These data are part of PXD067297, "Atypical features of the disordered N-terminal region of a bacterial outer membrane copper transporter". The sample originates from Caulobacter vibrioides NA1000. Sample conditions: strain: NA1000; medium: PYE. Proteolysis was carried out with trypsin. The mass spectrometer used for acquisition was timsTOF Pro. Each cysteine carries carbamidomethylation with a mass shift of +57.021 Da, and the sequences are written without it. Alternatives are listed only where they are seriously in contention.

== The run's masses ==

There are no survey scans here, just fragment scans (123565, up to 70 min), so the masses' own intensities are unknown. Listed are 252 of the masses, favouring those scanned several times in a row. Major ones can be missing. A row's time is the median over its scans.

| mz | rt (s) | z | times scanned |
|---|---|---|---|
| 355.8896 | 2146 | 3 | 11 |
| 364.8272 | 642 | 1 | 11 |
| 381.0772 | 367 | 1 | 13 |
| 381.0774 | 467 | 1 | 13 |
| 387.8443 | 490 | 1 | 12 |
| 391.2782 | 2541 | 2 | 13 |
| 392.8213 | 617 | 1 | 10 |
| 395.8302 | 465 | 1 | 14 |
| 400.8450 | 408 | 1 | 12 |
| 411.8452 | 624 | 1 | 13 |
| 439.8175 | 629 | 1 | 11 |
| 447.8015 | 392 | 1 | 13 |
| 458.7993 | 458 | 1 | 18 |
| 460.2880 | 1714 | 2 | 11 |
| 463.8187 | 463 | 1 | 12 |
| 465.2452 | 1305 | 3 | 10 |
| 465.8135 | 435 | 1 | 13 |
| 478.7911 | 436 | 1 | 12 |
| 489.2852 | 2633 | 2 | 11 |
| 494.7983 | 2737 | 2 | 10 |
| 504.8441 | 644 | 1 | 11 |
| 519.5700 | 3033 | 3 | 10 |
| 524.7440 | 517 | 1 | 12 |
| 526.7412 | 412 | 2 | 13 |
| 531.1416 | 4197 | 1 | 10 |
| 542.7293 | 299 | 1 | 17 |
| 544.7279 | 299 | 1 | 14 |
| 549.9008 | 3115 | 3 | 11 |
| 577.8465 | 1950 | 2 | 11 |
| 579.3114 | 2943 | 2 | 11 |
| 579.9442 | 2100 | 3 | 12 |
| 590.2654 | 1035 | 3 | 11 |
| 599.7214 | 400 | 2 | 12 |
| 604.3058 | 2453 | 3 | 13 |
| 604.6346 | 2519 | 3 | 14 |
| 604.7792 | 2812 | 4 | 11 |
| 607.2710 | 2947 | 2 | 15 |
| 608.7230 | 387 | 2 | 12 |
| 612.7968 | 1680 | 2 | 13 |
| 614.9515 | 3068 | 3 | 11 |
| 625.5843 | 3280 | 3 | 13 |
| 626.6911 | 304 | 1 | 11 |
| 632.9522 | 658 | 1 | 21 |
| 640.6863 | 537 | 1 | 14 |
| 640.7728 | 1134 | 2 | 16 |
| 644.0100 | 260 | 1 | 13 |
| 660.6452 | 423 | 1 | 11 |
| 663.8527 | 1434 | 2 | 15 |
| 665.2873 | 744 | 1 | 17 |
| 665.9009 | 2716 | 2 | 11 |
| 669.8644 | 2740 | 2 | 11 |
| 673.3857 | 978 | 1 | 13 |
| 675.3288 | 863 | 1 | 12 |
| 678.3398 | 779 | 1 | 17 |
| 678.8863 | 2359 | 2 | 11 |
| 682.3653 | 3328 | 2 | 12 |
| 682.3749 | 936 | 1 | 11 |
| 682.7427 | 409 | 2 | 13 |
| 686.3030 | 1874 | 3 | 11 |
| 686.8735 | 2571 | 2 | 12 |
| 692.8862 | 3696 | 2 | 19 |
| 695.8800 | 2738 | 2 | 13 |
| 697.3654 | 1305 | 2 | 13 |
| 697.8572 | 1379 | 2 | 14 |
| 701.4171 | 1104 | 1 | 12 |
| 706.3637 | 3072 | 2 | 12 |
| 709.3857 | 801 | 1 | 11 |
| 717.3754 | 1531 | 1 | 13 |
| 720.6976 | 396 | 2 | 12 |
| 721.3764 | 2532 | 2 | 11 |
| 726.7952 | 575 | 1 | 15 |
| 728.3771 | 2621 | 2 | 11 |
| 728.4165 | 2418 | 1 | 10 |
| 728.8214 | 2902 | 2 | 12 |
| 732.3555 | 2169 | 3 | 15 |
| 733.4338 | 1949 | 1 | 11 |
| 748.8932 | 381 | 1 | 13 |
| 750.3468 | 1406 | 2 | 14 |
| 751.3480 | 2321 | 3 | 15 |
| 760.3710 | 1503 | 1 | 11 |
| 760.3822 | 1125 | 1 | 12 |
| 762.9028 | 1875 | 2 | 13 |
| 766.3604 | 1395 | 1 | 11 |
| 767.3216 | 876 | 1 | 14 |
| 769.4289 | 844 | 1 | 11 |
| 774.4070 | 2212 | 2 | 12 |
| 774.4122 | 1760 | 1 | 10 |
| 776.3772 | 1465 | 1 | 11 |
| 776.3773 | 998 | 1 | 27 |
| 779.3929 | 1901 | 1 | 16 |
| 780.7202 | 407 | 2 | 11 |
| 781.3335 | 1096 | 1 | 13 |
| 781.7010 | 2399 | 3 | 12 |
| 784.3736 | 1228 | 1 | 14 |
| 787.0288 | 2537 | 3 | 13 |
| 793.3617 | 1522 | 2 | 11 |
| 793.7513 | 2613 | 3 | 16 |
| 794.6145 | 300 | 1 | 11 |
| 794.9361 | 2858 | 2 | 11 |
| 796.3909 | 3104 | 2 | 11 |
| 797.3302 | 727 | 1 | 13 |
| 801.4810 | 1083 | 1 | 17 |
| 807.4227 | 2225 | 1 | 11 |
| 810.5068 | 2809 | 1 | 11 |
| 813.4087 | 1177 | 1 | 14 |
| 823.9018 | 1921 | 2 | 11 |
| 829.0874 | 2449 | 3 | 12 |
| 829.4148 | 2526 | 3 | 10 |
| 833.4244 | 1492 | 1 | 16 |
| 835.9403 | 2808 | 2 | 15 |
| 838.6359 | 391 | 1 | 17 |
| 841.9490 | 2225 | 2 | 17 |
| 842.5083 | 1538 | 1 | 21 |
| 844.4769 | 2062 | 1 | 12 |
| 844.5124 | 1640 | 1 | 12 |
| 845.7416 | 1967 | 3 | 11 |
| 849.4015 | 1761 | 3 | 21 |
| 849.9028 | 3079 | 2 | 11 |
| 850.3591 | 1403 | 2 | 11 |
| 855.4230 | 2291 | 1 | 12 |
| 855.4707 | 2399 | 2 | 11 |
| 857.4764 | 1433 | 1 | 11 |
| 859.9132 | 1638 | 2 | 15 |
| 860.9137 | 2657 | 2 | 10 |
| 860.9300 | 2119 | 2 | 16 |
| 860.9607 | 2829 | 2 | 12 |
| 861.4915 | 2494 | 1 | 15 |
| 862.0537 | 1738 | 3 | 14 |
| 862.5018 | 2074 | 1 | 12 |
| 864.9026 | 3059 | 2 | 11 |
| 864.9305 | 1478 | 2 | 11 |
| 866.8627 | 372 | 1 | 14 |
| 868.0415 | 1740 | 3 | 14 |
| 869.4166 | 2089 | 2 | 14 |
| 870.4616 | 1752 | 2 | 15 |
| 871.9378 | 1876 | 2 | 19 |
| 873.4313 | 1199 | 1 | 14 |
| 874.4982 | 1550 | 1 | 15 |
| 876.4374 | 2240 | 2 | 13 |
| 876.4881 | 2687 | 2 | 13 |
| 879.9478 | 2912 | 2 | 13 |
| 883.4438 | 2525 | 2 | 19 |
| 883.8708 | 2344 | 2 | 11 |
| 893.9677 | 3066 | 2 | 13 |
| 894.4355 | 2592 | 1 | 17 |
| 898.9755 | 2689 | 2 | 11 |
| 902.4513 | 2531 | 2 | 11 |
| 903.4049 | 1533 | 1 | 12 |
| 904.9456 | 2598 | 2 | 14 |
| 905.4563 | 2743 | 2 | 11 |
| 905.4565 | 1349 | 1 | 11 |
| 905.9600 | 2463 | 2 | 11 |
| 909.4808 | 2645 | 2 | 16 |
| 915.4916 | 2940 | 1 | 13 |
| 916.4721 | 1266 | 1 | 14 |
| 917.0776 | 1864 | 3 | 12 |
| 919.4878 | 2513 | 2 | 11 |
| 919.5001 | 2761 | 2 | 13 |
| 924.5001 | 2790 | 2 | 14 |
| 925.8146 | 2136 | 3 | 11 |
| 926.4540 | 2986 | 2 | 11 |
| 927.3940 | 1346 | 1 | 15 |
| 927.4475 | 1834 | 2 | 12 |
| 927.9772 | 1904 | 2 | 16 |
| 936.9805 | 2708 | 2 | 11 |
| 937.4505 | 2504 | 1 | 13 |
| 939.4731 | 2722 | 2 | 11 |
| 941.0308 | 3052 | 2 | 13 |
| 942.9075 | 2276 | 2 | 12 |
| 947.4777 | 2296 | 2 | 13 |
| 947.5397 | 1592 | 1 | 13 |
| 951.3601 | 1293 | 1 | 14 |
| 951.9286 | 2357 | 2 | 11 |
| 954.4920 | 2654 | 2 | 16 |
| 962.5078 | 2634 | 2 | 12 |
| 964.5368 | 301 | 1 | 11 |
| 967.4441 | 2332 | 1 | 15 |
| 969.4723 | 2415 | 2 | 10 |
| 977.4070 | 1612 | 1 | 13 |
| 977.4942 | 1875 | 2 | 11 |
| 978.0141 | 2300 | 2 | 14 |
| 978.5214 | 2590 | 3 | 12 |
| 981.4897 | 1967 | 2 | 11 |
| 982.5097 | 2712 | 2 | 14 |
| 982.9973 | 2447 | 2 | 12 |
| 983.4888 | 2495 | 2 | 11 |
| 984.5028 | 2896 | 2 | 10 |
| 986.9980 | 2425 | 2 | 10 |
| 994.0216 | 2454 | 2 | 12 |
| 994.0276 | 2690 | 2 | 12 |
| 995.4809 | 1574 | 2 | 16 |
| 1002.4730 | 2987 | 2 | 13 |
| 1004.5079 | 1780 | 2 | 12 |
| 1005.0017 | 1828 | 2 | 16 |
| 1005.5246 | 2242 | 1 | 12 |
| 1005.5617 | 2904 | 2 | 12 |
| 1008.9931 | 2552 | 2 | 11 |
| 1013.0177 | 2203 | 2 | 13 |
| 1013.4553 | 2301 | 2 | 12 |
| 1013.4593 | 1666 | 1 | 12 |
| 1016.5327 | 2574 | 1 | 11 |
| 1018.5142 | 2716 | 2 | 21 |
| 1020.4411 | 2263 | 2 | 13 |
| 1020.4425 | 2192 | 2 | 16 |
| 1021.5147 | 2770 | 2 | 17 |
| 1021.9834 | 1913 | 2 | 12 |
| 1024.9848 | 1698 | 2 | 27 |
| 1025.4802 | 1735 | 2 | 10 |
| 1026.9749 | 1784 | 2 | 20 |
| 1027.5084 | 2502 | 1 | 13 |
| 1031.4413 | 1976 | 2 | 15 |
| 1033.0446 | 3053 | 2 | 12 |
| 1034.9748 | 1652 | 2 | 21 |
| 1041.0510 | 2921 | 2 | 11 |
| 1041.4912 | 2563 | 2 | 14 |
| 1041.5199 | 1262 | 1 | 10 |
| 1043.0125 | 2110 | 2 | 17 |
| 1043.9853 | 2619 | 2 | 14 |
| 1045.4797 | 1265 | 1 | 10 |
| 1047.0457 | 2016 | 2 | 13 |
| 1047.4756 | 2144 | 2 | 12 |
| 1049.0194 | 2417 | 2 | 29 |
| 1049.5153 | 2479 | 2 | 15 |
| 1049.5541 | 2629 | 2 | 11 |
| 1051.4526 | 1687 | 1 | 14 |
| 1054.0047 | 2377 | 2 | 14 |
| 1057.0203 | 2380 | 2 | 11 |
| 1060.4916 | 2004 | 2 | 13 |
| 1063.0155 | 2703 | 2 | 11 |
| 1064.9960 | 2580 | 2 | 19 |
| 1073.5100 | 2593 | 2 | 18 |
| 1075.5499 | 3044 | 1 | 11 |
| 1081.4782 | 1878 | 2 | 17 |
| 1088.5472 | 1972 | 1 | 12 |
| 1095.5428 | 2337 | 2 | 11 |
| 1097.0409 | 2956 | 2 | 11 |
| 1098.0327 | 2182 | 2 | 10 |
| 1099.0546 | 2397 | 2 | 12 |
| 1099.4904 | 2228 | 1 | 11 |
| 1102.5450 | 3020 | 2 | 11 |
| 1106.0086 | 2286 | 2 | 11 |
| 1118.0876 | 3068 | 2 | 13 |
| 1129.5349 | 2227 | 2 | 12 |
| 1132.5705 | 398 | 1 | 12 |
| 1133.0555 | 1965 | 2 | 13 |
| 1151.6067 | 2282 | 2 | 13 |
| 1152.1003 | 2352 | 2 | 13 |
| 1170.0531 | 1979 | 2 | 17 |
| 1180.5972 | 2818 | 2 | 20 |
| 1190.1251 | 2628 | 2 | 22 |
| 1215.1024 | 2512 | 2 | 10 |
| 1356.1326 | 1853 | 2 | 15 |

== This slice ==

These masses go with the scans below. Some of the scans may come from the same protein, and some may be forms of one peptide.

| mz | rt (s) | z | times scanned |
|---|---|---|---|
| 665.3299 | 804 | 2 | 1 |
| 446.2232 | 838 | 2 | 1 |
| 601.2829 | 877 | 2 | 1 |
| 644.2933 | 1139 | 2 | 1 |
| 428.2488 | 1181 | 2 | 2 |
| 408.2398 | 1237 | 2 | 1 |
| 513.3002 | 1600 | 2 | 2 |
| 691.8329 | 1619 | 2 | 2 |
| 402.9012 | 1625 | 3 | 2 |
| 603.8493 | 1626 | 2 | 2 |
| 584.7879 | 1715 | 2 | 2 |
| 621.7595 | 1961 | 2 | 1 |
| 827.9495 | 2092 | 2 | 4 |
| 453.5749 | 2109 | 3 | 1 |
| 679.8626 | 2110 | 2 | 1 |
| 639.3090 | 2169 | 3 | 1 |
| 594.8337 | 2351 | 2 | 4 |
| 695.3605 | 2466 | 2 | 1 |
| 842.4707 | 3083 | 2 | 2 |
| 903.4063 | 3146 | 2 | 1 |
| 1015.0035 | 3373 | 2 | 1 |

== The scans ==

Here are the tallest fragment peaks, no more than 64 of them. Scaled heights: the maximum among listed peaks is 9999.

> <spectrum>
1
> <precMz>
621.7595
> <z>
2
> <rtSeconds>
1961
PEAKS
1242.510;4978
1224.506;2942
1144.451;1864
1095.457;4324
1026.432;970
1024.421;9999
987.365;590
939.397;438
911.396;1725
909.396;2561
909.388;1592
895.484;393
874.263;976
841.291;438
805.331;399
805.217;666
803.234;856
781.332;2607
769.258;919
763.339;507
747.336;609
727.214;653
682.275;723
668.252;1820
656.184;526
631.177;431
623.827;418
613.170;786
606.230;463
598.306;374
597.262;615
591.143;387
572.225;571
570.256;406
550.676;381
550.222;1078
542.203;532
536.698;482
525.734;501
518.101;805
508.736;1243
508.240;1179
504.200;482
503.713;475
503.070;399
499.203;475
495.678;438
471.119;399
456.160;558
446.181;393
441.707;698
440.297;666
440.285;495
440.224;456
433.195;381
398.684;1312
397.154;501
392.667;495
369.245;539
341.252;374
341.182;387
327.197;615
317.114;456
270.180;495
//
Interpreted peaks: -
Peptide call: not identified

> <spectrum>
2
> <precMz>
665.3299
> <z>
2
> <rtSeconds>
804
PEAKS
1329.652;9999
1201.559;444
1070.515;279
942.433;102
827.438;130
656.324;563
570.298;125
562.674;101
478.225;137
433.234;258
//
Interpreted peaks: 433.23: y5, 570.30: y6 +H, 827.44: y9 +AVS, 1070.52: y12 +GAD, 1201.56: y13 +M, 656.32: p-H2O²⁺, 1329.65: p
Peptide call: KMGADAVSHGATGK (strong, 90%)

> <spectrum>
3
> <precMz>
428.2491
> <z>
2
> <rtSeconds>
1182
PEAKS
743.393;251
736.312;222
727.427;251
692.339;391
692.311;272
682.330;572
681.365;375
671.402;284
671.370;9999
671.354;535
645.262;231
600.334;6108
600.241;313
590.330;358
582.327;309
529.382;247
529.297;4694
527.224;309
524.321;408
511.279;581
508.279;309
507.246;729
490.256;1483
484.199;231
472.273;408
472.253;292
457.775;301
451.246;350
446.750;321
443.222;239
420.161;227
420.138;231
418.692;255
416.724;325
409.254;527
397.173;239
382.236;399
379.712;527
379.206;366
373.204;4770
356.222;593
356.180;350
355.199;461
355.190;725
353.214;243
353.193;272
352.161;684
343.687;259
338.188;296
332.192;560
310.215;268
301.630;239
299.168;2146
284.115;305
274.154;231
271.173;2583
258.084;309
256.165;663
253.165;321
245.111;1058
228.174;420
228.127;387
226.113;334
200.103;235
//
Interpreted peaks: 245.11: y2 +PE, 373.20: y3 +K, 472.27: y4 +V, 529.30: y5 +G, 600.33: y6 +A, 671.37: y7 +A, 256.17: b3 +ALA, 355.20: y3-H2O, 356.18: y3-NH3, 228.13: y4-NH3²⁺, 582.33: y6-H2O, 200.10: internal AAG, 299.17: internal AAGV
Peptide call: ALAAGVKPE (very strong, 99%)

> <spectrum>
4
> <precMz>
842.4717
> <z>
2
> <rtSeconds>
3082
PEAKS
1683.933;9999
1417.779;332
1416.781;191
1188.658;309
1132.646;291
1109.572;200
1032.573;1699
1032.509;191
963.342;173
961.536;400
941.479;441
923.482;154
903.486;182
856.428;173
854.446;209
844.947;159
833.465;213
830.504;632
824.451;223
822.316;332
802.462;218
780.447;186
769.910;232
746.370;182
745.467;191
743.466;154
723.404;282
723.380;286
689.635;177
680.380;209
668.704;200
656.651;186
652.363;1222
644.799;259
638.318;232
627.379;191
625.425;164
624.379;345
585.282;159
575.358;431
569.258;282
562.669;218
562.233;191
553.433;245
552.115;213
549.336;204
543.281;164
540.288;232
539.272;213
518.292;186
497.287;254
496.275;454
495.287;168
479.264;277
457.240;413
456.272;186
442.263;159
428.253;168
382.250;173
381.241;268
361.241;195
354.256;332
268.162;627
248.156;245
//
Interpreted peaks: 248.16: y2 +TK, 361.24: y3 +L, 743.47: y7, 830.50: y8 +S, 961.54: y9 +M, 1032.57: y10 +A, 1188.66: y12 +GV, 1416.78: y14 +ID, 268.16: b3 +PVA, 496.28: b5 +ID, 652.36: b7 +GV, 723.40: b8 +A, 854.45: b9 +M, 941.48: b10 +S, 1109.57: b12 +PA, 923.48: b10-H2O, 833.47: p-H2O²⁺, 1683.93: p
Peptide call: PVAIDGVAMSPATLLTK (very strong, 99%)

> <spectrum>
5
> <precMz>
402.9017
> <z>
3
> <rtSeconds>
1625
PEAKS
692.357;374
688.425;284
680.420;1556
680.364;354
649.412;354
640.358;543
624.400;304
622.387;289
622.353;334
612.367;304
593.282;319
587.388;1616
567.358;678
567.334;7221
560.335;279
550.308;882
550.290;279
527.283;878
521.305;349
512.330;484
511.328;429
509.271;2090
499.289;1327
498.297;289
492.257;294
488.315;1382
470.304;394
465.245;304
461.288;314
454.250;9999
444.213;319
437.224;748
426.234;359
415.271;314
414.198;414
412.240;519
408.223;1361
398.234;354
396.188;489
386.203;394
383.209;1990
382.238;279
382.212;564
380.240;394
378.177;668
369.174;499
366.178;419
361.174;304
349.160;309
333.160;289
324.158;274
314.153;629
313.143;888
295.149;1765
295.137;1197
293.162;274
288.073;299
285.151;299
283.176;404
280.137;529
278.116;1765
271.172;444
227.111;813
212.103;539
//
Interpreted peaks: 383.21: y3 +AHR, 454.25: y4 +A, 567.33: y5 +L, 680.42: y6 +L, 414.20: b5, 527.28: b6 +I, 640.36: b7 +L, 295.15: y2-NH3, 437.22: y4-NH3, 550.31: y5-NH3, 295.14: b4-H2O, 396.19: b5-H2O, 509.27: b6-H2O, 622.35: b7-H2O, 386.20: a5, 499.29: a6, 612.37: a7, 212.10: internal PGG, 280.14: internal AAH, 426.23: internal PGGTI
Peptide call: TPGGTILLAAHR (strong, 90%)

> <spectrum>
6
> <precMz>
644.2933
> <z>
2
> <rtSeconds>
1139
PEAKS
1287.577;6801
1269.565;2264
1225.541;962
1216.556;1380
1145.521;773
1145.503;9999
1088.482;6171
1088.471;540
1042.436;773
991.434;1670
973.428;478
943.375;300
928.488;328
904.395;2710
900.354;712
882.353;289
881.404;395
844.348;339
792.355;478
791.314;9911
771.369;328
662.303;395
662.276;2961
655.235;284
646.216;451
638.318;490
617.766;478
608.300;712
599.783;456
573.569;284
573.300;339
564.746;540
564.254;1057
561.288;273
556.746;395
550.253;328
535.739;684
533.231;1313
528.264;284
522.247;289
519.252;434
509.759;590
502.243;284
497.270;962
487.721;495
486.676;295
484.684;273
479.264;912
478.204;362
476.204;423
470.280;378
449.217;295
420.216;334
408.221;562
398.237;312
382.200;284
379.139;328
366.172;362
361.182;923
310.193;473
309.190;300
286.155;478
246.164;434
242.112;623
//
Interpreted peaks: 361.18: y3 +DAR, 476.20: y4 +D, 533.23: y5 +G, 662.28: y6 +E, 791.31: y7 +E, 904.40: y8 +L, 991.43: y9 +S, 1088.48: y10 +P, 1145.50: y11 +G, 1216.56: y12 +A, 497.27: b6, 1042.44: b11, 973.43: y9-H2O, 535.74: y10-H2O²⁺, 564.25: y11-H2O²⁺, 564.75: y11-NH3²⁺, 366.17: b5-H2O, 479.26: b6-H2O, 608.30: b7-H2O, 1287.58: p, 242.11: internal GPS
Peptide call: AAGPSLEEGDDAR (very strong, 99%)

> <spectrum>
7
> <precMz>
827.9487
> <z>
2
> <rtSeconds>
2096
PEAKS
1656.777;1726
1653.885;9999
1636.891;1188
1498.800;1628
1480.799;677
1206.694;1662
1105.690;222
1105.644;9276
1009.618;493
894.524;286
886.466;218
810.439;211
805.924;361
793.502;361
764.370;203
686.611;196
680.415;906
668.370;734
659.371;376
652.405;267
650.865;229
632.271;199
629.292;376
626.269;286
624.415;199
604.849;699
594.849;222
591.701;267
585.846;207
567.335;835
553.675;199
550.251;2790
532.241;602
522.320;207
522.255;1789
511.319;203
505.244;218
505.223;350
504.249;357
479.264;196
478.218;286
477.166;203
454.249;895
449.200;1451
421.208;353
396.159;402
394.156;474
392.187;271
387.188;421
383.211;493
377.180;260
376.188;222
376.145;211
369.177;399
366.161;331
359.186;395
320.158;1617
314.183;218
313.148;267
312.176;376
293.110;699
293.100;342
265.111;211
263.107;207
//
Compared with scan 5, this peptide measures about 448.20 Da heavier. The peaks in common include that scan's y3, y4, y5 and y6.
Interpreted peaks: 312.18: y2 +HR, 383.21: y3 +A, 454.25: y4 +A, 567.34: y5 +L, 680.42: y6 +L, 793.50: y7 +I, 1105.64: y11, 1206.69: y12 +T, 668.37: y13²⁺ +E, 1498.80: y14 +Y, 320.16: b3 +GVY, 449.20: b4 +E, 550.25: b5 +T, 1480.80: b15, 594.85: y12-H2O²⁺, 659.37: y13-H2O²⁺, 532.24: b5-H2O, 629.29: b6-H2O, 421.21: a4, 522.26: a5, 293.11: internal YE, 313.15: internal TPGG, 394.16: internal YET
Peptide call: GVYETPGGTILLAAHR (very strong, 99%)

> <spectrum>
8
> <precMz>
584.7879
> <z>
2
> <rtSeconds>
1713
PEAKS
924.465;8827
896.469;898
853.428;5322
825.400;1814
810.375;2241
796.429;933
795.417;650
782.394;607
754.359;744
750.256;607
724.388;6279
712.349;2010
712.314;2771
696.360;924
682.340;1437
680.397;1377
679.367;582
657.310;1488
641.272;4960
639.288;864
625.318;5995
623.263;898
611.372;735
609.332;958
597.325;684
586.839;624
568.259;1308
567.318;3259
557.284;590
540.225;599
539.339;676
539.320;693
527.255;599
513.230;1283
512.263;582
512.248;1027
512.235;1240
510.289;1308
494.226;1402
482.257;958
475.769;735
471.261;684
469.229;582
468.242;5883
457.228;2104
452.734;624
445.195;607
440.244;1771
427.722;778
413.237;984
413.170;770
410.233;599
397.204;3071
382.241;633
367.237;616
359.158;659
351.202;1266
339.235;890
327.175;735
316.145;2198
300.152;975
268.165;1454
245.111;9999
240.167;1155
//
Interpreted peaks: 245.11: y2 +PE, 445.20: y4 +EA, 712.35: y7 +PAV, 457.23: b4, 625.32: b6 +PA, 724.39: b7 +V, 853.43: b8 +E, 924.47: b9 +A, 597.33: a6, 896.47: a9, 268.17: internal PAV, 300.15: internal AVE, 397.20: internal PAVE, 468.24: internal PAVEA
Peptide call: VLEDPAVEAPE (very strong, 98%)

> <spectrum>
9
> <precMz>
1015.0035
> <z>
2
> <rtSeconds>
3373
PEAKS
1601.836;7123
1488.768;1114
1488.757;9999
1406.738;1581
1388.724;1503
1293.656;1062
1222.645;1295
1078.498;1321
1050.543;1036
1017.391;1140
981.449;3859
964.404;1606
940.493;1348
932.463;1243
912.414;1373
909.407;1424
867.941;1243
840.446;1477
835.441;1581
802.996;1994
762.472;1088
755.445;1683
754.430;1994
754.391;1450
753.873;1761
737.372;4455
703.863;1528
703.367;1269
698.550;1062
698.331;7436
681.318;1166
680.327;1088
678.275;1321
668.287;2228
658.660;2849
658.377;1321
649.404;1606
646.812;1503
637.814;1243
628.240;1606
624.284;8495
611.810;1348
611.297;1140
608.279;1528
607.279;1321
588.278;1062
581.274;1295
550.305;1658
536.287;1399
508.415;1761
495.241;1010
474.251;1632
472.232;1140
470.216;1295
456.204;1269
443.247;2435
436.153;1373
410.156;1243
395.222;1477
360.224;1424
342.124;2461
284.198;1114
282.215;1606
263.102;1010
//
Interpreted peaks: 410.16: y3 +DFE, 624.28: y5 +TI, 737.37: y6 +I, 698.33: b7, 981.45: b10 +PDA, 1078.50: b11 +P, 680.33: b7-H2O, 1488.76: b15-H2O, 1601.84: b16-H2O, 443.25: internal ITID
Peptide call: TIAPEDAPDAPTIITIDFE (strong, 90%)

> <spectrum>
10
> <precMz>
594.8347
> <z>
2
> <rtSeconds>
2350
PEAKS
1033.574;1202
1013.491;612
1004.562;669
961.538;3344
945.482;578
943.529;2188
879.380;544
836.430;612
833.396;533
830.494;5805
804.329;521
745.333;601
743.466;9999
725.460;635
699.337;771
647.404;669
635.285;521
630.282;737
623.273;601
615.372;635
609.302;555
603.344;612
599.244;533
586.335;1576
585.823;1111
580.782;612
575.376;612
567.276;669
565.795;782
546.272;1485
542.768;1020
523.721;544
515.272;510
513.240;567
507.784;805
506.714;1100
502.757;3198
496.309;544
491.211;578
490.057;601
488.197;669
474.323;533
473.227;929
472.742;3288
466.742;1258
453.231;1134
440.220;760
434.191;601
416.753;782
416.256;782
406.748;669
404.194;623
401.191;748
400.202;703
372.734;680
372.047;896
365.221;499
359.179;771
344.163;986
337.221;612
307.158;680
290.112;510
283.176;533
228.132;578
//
Relative to scan 4, the neutral mass is about 495.27 Da lighter. Shared peaks include that scan's y7, y8 and y9. Shifted by that mass: scan 4's b8 to 228.13 (b3 here), b9 to 359.18 (b4 here).
Interpreted peaks: 474.32: y4, 575.38: y5 +T, 743.47: y7 +PA, 830.49: y8 +S, 961.54: y9 +M, 228.13: b3 +GVA, 359.18: b4 +M, 725.46: y7-H2O, 406.75: y8-H2O²⁺, 943.53: y9-H2O, 507.78: y10-H2O²⁺, 585.82: p-H2O²⁺, 586.34: p-NH3²⁺, 496.31: internal PATLL
Peptide call: GVAMSPATLLTK (moderate, 80%)

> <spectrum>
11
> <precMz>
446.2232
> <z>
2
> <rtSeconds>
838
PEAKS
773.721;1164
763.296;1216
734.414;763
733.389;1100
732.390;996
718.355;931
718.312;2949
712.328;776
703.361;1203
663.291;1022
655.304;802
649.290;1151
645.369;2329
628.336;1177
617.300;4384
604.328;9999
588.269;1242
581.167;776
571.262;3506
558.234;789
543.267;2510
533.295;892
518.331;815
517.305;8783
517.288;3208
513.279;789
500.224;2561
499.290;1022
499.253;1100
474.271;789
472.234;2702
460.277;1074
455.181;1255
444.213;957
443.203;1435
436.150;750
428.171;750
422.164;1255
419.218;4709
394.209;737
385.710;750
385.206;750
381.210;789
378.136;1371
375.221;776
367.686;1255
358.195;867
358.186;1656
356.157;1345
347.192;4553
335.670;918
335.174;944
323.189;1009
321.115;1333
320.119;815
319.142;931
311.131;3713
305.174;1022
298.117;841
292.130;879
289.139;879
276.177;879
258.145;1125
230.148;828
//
Interpreted peaks: 347.19: y3 +AEK, 460.28: y4 +I, 517.31: y5 +G, 604.33: y6 +S, 258.15: y2-H2O, 499.29: y5-H2O
Peptide call: EGTSGIAEK (strong, 95%)

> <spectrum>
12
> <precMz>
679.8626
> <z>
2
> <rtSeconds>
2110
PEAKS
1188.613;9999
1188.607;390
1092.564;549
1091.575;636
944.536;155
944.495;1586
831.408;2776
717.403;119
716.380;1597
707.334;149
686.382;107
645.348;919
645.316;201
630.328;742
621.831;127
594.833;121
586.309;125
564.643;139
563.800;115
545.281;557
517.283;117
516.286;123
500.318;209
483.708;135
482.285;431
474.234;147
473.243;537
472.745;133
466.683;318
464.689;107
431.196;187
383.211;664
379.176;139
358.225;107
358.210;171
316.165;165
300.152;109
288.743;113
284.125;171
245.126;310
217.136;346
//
Interpreted peaks: 383.21: y3 +AHR, 482.29: y4 +V, 645.35: y5 +Y, 716.38: y6 +A, 831.41: y7 +D, 944.50: y8 +I, 472.75: y8²⁺, 1091.58: y9 +F, 1188.61: y10 +P, 630.33: y11²⁺ +A, 586.31: y10-NH3²⁺, 245.13: internal PF, 300.15: internal IDA, 316.17: internal APF, 358.21: internal PFI, 707.33: internal PFIDAY
Peptide call: VAPFIDAYVAHR (very strong, 99%)

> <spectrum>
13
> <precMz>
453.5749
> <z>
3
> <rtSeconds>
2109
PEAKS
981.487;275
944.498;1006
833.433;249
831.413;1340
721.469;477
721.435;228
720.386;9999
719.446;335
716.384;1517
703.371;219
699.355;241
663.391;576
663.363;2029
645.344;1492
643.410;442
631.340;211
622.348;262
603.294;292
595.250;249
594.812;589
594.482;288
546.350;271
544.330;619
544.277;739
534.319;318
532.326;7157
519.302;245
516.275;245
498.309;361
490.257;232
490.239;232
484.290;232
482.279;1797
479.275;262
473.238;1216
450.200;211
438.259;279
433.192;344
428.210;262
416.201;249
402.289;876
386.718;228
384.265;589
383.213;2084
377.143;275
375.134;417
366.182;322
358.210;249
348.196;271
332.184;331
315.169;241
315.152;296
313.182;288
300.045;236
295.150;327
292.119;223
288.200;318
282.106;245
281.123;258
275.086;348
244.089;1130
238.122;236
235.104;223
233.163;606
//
Same neutral mass as scan 12, in a different charge state and at about the same time. The peaks in common include that scan's y3, y4, y5, y6, y7 and y8.
Interpreted peaks: 383.21: y3 +AHR, 482.28: y4 +V, 645.34: y5 +Y, 716.38: y6 +A, 831.41: y7 +D, 416.20: y7²⁺, 944.50: y8 +I, 594.81: y10²⁺ +PF, 295.15: y2-NH3, 366.18: y3-NH3, 699.36: y6-NH3, 358.21: internal PFI, 473.24: internal PFID, 544.28: internal PFIDA
Peptide call: VAPFIDAYVAHR (very strong, 99%)

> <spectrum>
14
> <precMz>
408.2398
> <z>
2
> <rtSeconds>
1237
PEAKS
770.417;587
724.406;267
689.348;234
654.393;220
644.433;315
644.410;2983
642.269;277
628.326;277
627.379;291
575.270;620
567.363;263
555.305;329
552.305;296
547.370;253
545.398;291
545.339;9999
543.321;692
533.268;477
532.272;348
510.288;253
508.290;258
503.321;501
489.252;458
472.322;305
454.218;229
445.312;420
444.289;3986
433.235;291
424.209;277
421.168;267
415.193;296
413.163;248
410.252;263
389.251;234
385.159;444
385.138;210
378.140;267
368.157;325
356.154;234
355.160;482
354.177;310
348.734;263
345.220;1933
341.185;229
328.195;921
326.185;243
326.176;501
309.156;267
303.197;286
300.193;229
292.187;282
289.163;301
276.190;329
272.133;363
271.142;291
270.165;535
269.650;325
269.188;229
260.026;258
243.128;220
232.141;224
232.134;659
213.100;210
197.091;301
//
Interpreted peaks: 232.14: y2 +GR, 345.22: y3 +I, 444.29: y4 +V, 545.34: y5 +T, 644.41: y6 +V, 271.14: b3 +GNV, 328.20: y3-NH3, 627.38: y6-NH3, 354.18: b4-H2O, 355.16: b4-NH3, 300.19: internal VTV
Peptide call: GNVTVIGR (very strong, 99%)

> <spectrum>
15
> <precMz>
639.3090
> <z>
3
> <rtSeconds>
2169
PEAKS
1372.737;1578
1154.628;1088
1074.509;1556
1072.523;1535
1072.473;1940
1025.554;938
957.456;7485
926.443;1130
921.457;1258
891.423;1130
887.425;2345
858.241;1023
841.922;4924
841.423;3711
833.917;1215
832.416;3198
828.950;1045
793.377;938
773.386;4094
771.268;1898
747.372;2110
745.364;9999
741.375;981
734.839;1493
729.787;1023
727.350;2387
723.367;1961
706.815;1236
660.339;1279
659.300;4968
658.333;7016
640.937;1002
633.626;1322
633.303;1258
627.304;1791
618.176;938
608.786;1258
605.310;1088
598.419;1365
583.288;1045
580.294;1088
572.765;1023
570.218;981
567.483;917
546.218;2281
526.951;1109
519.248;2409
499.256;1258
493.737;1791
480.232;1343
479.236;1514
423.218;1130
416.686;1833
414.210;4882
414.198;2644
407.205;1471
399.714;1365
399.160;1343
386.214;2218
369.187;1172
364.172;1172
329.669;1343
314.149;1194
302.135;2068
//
Interpreted peaks: 546.22: y5, 659.30: y6 +L, 957.46: y9 +ANL, 479.24: y9²⁺, 414.21: b4, 658.33: b6 +PF, 329.67: b6²⁺, 745.36: b7 +S, 480.23: b9²⁺ +VD, 572.77: b11²⁺ +AN, 841.42: b16²⁺, 727.35: b7-H2O, 832.42: b16-H2O²⁺, 386.21: a4, 633.30: p-H2O³⁺, 633.63: p-NH3³⁺, 302.14: internal SVD, 399.16: internal HSSS, 414.20: internal DANL, 841.92: b16²⁺ M+1
Peptide call: RGEAPFSVDANLLHSSSE (very strong, 99%)

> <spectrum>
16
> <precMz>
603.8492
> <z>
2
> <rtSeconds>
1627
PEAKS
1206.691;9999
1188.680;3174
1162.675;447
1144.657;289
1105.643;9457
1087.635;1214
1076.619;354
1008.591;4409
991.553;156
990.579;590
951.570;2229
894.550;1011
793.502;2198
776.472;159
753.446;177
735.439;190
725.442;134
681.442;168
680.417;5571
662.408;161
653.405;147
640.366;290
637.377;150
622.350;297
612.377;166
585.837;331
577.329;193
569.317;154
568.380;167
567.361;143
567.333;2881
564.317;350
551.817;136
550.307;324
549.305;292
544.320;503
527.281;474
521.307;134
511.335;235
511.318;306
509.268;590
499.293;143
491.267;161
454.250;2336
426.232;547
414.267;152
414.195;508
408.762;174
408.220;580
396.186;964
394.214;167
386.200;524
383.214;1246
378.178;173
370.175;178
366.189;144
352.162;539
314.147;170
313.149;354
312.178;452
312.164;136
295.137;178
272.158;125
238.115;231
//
Same neutral mass as scan 5, at another charge and at about the same time. Recurring here: that scan's b5, b6, b7, y3, y4, y5 and y6.
Interpreted peaks: 312.18: y2 +HR, 383.21: y3 +A, 454.25: y4 +A, 567.33: y5 +L, 680.42: y6 +L, 793.50: y7 +I, 894.55: y8 +T, 951.57: y9 +G, 1008.59: y10 +G, 1105.64: y11 +P, 313.15: b4, 414.20: b5 +T, 527.28: b6 +I, 640.37: b7 +L, 753.45: b8 +L, 366.19: y3-NH3, 550.31: y5-NH3, 776.47: y7-NH3, 990.58: y10-H2O, 1087.64: y11-H2O, 544.32: y11-H2O²⁺, 238.12: b3-H2O, 295.14: b4-H2O, 396.19: b5-H2O, 509.27: b6-H2O, 622.35: b7-H2O, 735.44: b8-H2O, 386.20: a5, 1206.69: p, 272.16: internal GTI, 426.23: internal PGGTI
Peptide call: TPGGTILLAAHR (very strong, 99%)

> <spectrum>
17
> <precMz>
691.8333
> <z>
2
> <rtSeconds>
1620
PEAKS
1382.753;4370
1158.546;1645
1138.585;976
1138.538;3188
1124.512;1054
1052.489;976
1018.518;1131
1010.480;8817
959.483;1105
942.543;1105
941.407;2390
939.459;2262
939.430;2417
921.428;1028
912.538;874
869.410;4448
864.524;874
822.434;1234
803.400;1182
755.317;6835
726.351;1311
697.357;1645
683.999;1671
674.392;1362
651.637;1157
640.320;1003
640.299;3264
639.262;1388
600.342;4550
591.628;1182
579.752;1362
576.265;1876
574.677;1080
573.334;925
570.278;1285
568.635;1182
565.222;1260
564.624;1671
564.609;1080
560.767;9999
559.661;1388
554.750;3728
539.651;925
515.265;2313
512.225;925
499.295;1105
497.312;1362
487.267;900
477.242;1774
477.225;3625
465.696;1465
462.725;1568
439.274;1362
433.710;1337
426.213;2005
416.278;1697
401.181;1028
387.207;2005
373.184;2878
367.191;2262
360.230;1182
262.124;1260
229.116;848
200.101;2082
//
Interpreted peaks: 477.23: y4, 640.30: y5 +Y, 755.32: y6 +D, 939.43: y8 +AI, 1010.48: y9 +A, 1138.54: y10 +Q, 373.18: b3 +MLQ, 515.27: b5 +AA, 921.43: y8-H2O, 560.77: y10-H2O²⁺, 426.21: b4-H2O, 726.35: b7-NH3, 487.27: a5
Peptide call: MLQAAIDYSQDK (very strong, 99%)

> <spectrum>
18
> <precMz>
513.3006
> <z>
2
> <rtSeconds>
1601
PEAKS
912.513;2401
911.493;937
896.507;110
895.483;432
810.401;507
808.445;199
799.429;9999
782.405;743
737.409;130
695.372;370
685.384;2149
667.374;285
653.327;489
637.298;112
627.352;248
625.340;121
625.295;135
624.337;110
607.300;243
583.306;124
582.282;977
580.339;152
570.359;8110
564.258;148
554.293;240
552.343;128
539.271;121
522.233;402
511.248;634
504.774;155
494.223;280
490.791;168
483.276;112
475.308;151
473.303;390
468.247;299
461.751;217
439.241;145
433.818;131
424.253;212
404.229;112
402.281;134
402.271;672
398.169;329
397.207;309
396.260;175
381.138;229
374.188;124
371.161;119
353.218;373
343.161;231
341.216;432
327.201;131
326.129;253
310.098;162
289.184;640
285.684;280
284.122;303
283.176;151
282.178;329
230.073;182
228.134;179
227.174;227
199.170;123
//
Interpreted peaks: 289.18: y3 +AAK, 402.27: y4 +L, 473.30: y5 +A, 570.36: y6 +P, 285.68: y6²⁺, 685.38: y7 +D, 799.43: y8 +N, 912.51: y9 +L, 227.17: b2 +LL, 341.22: b3 +N, 624.34: b6 +DPA, 737.41: b7 +L, 808.45: b8 +A, 667.37: y7-H2O, 782.41: y8-NH3, 895.48: y9-NH3, 607.30: b6-NH3, 228.13: internal LN, 282.18: internal PAL, 284.12: internal DPA, 327.20: internal ALAA, 343.16: internal LND, 353.22: internal PALA, 397.21: internal DPAL, 424.25: internal PALAA
Peptide call: LLNDPALAAK (very strong, 99%)

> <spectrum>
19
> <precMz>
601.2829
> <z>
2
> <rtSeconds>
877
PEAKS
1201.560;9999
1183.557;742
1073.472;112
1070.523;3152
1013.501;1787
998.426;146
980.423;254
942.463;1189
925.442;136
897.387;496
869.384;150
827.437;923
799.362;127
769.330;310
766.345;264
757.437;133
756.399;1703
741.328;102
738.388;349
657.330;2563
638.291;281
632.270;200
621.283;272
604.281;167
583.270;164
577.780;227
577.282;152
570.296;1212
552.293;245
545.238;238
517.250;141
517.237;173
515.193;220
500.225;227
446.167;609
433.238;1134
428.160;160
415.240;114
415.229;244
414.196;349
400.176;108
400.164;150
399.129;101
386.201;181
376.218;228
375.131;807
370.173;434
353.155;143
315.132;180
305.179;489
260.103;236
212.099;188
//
Against scan 2, the neutral mass is about 128.09 Da lighter. Recurring here: scan 2's y5, y6, y9 and y12.
Interpreted peaks: 305.18: y3 +TGK, 376.22: y4 +A, 433.24: y5 +G, 570.30: y6 +H, 657.33: y7 +S, 756.40: y8 +V, 827.44: y9 +A, 942.46: y10 +D, 1013.50: y11 +A, 1070.52: y12 +G, 260.10: b3 +MGA, 375.13: b4 +D, 446.17: b5 +A, 545.24: b6 +V, 632.27: b7 +S, 769.33: b8 +H, 897.39: b10 +GA, 998.43: b11 +T, 415.23: y5-H2O, 552.29: y6-H2O, 738.39: y8-H2O, 925.44: y10-NH3, 428.16: b5-H2O, 980.42: b11-H2O, 741.33: a8, 1201.56: p, 315.13: internal GADA, 353.16: internal SHGA
Peptide call: MGADAVSHGATGK (very strong, 99%)

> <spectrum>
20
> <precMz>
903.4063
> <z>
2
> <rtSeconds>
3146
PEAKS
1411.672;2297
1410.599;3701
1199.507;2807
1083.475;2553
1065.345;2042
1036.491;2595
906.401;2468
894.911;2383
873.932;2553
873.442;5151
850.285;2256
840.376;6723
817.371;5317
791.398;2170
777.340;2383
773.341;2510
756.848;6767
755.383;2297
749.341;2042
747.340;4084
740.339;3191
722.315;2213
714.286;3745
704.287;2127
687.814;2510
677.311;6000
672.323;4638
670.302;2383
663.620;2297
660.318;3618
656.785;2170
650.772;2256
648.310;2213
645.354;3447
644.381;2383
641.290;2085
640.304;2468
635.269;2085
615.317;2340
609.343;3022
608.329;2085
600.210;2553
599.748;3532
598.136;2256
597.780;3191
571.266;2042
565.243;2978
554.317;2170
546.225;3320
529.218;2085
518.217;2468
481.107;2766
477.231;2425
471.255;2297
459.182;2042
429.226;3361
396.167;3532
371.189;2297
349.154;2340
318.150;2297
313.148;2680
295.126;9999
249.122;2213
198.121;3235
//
Interpreted peaks: 295.13: y2 +FE, 608.33: y5 +LVT, 677.31: b6, 840.38: b7 +Y, 1083.48: b9 +DQ, 477.23: y4-H2O, 459.18: b4-H2O, 546.23: b5-H2O, 894.91: p-NH3²⁺
Peptide call: ESPYSLYDQDLVTFE (moderate, 75%)

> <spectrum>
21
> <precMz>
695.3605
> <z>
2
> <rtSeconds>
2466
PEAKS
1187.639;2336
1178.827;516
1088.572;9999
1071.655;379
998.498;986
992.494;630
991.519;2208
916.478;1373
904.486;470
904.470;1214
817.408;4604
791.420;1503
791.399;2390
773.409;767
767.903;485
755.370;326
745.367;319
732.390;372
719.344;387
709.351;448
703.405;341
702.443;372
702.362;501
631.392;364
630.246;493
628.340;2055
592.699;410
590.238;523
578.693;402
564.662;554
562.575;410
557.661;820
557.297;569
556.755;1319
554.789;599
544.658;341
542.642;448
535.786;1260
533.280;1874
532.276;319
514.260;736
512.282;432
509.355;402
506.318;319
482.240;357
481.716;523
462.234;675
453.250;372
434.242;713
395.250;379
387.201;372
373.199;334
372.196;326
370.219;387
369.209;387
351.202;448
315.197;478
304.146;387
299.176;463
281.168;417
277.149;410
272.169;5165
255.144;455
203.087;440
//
Interpreted peaks: 272.17: y2 +PR, 387.20: y3 +D, 557.30: y5 +AV, 628.34: y6 +A, 791.40: y7 +Y, 904.49: y8 +L, 991.52: y9 +S, 1088.57: y10 +P, 1187.64: y11 +V, 203.09: b2 +AM, 904.47: b9, 255.14: y2-NH3, 773.41: y7-H2O, 535.79: y10-H2O²⁺, 532.28: internal PSLYA
Peptide call: AMVPSLYAAVDPR (very strong, 99%)

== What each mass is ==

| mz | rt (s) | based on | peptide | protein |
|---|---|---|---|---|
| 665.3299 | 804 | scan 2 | KMGADAVSHGATGK | argG |
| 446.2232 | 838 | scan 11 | EGTSGIAEK | hisE |
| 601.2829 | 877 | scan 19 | MGADAVSHGATGK | argG |
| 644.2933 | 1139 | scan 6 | AAGPSLEEGDDAR | Hydroxyacylglutathione hydrolase (A0A0H3C530) |
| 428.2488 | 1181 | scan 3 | ALAAGVKPE | argG |
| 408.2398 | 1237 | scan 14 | GNVTVIGR | argG |
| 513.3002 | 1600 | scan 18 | LLNDPALAAK | hisE |
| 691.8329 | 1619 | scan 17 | MLQAAIDYSQDK | argG |
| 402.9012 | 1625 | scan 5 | TPGGTILLAAHR | argG |
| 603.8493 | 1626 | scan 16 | TPGGTILLAAHR | argG |
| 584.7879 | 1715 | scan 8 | VLEDPAVEAPE | argG |
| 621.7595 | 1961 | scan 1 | unassigned | - |
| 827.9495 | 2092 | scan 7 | GVYETPGGTILLAAHR | argG |
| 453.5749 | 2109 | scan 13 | VAPFIDAYVAHR | Hydroxyacylglutathione hydrolase (A0A0H3C530) |
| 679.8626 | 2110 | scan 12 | VAPFIDAYVAHR | Hydroxyacylglutathione hydrolase (A0A0H3C530) |
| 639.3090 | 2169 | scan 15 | RGEAPFSVDANLLHSSSE | argG |
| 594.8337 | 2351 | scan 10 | GVAMSPATLLTK (uncertain) | argG, if the peptide is right |
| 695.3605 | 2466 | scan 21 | AMVPSLYAAVDPR | Hydroxyacylglutathione hydrolase (A0A0H3C530) |
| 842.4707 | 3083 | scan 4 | PVAIDGVAMSPATLLTK | argG |
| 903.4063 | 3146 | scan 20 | ESPYSLYDQDLVTFE (uncertain) | argG, if the peptide is right |
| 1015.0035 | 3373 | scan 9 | TIAPEDAPDAPTIITIDFE | argG |

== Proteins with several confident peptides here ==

- Scans 2, 3, 4, 5, 7, 8, 9, 14, 15, 16, 17 and 19: 11 peptides of Argininosuccinate synthase (argG, B8GXL9). These scans cover residues 54-62, 113-126, 177-194, 197-207, 213-231, 235-251, 278-293, 331-342 and 354-361 of its 408 residues. Scans 10 and 20 may belong here too.
- Scans 6, 12, 13 and 21: 3 peptides of Hydroxyacylglutathione hydrolase (CCNA_00971, A0A0H3C530). These scans cover residues 112-124, 217-228 and 248-260 of its 297 residues.
- Scans 11 and 18: 2 peptides of Phosphoribosyl-ATP pyrophosphatase (hisE, B8GW16). These scans cover residues 32-41 and 95-103 of its 107 residues.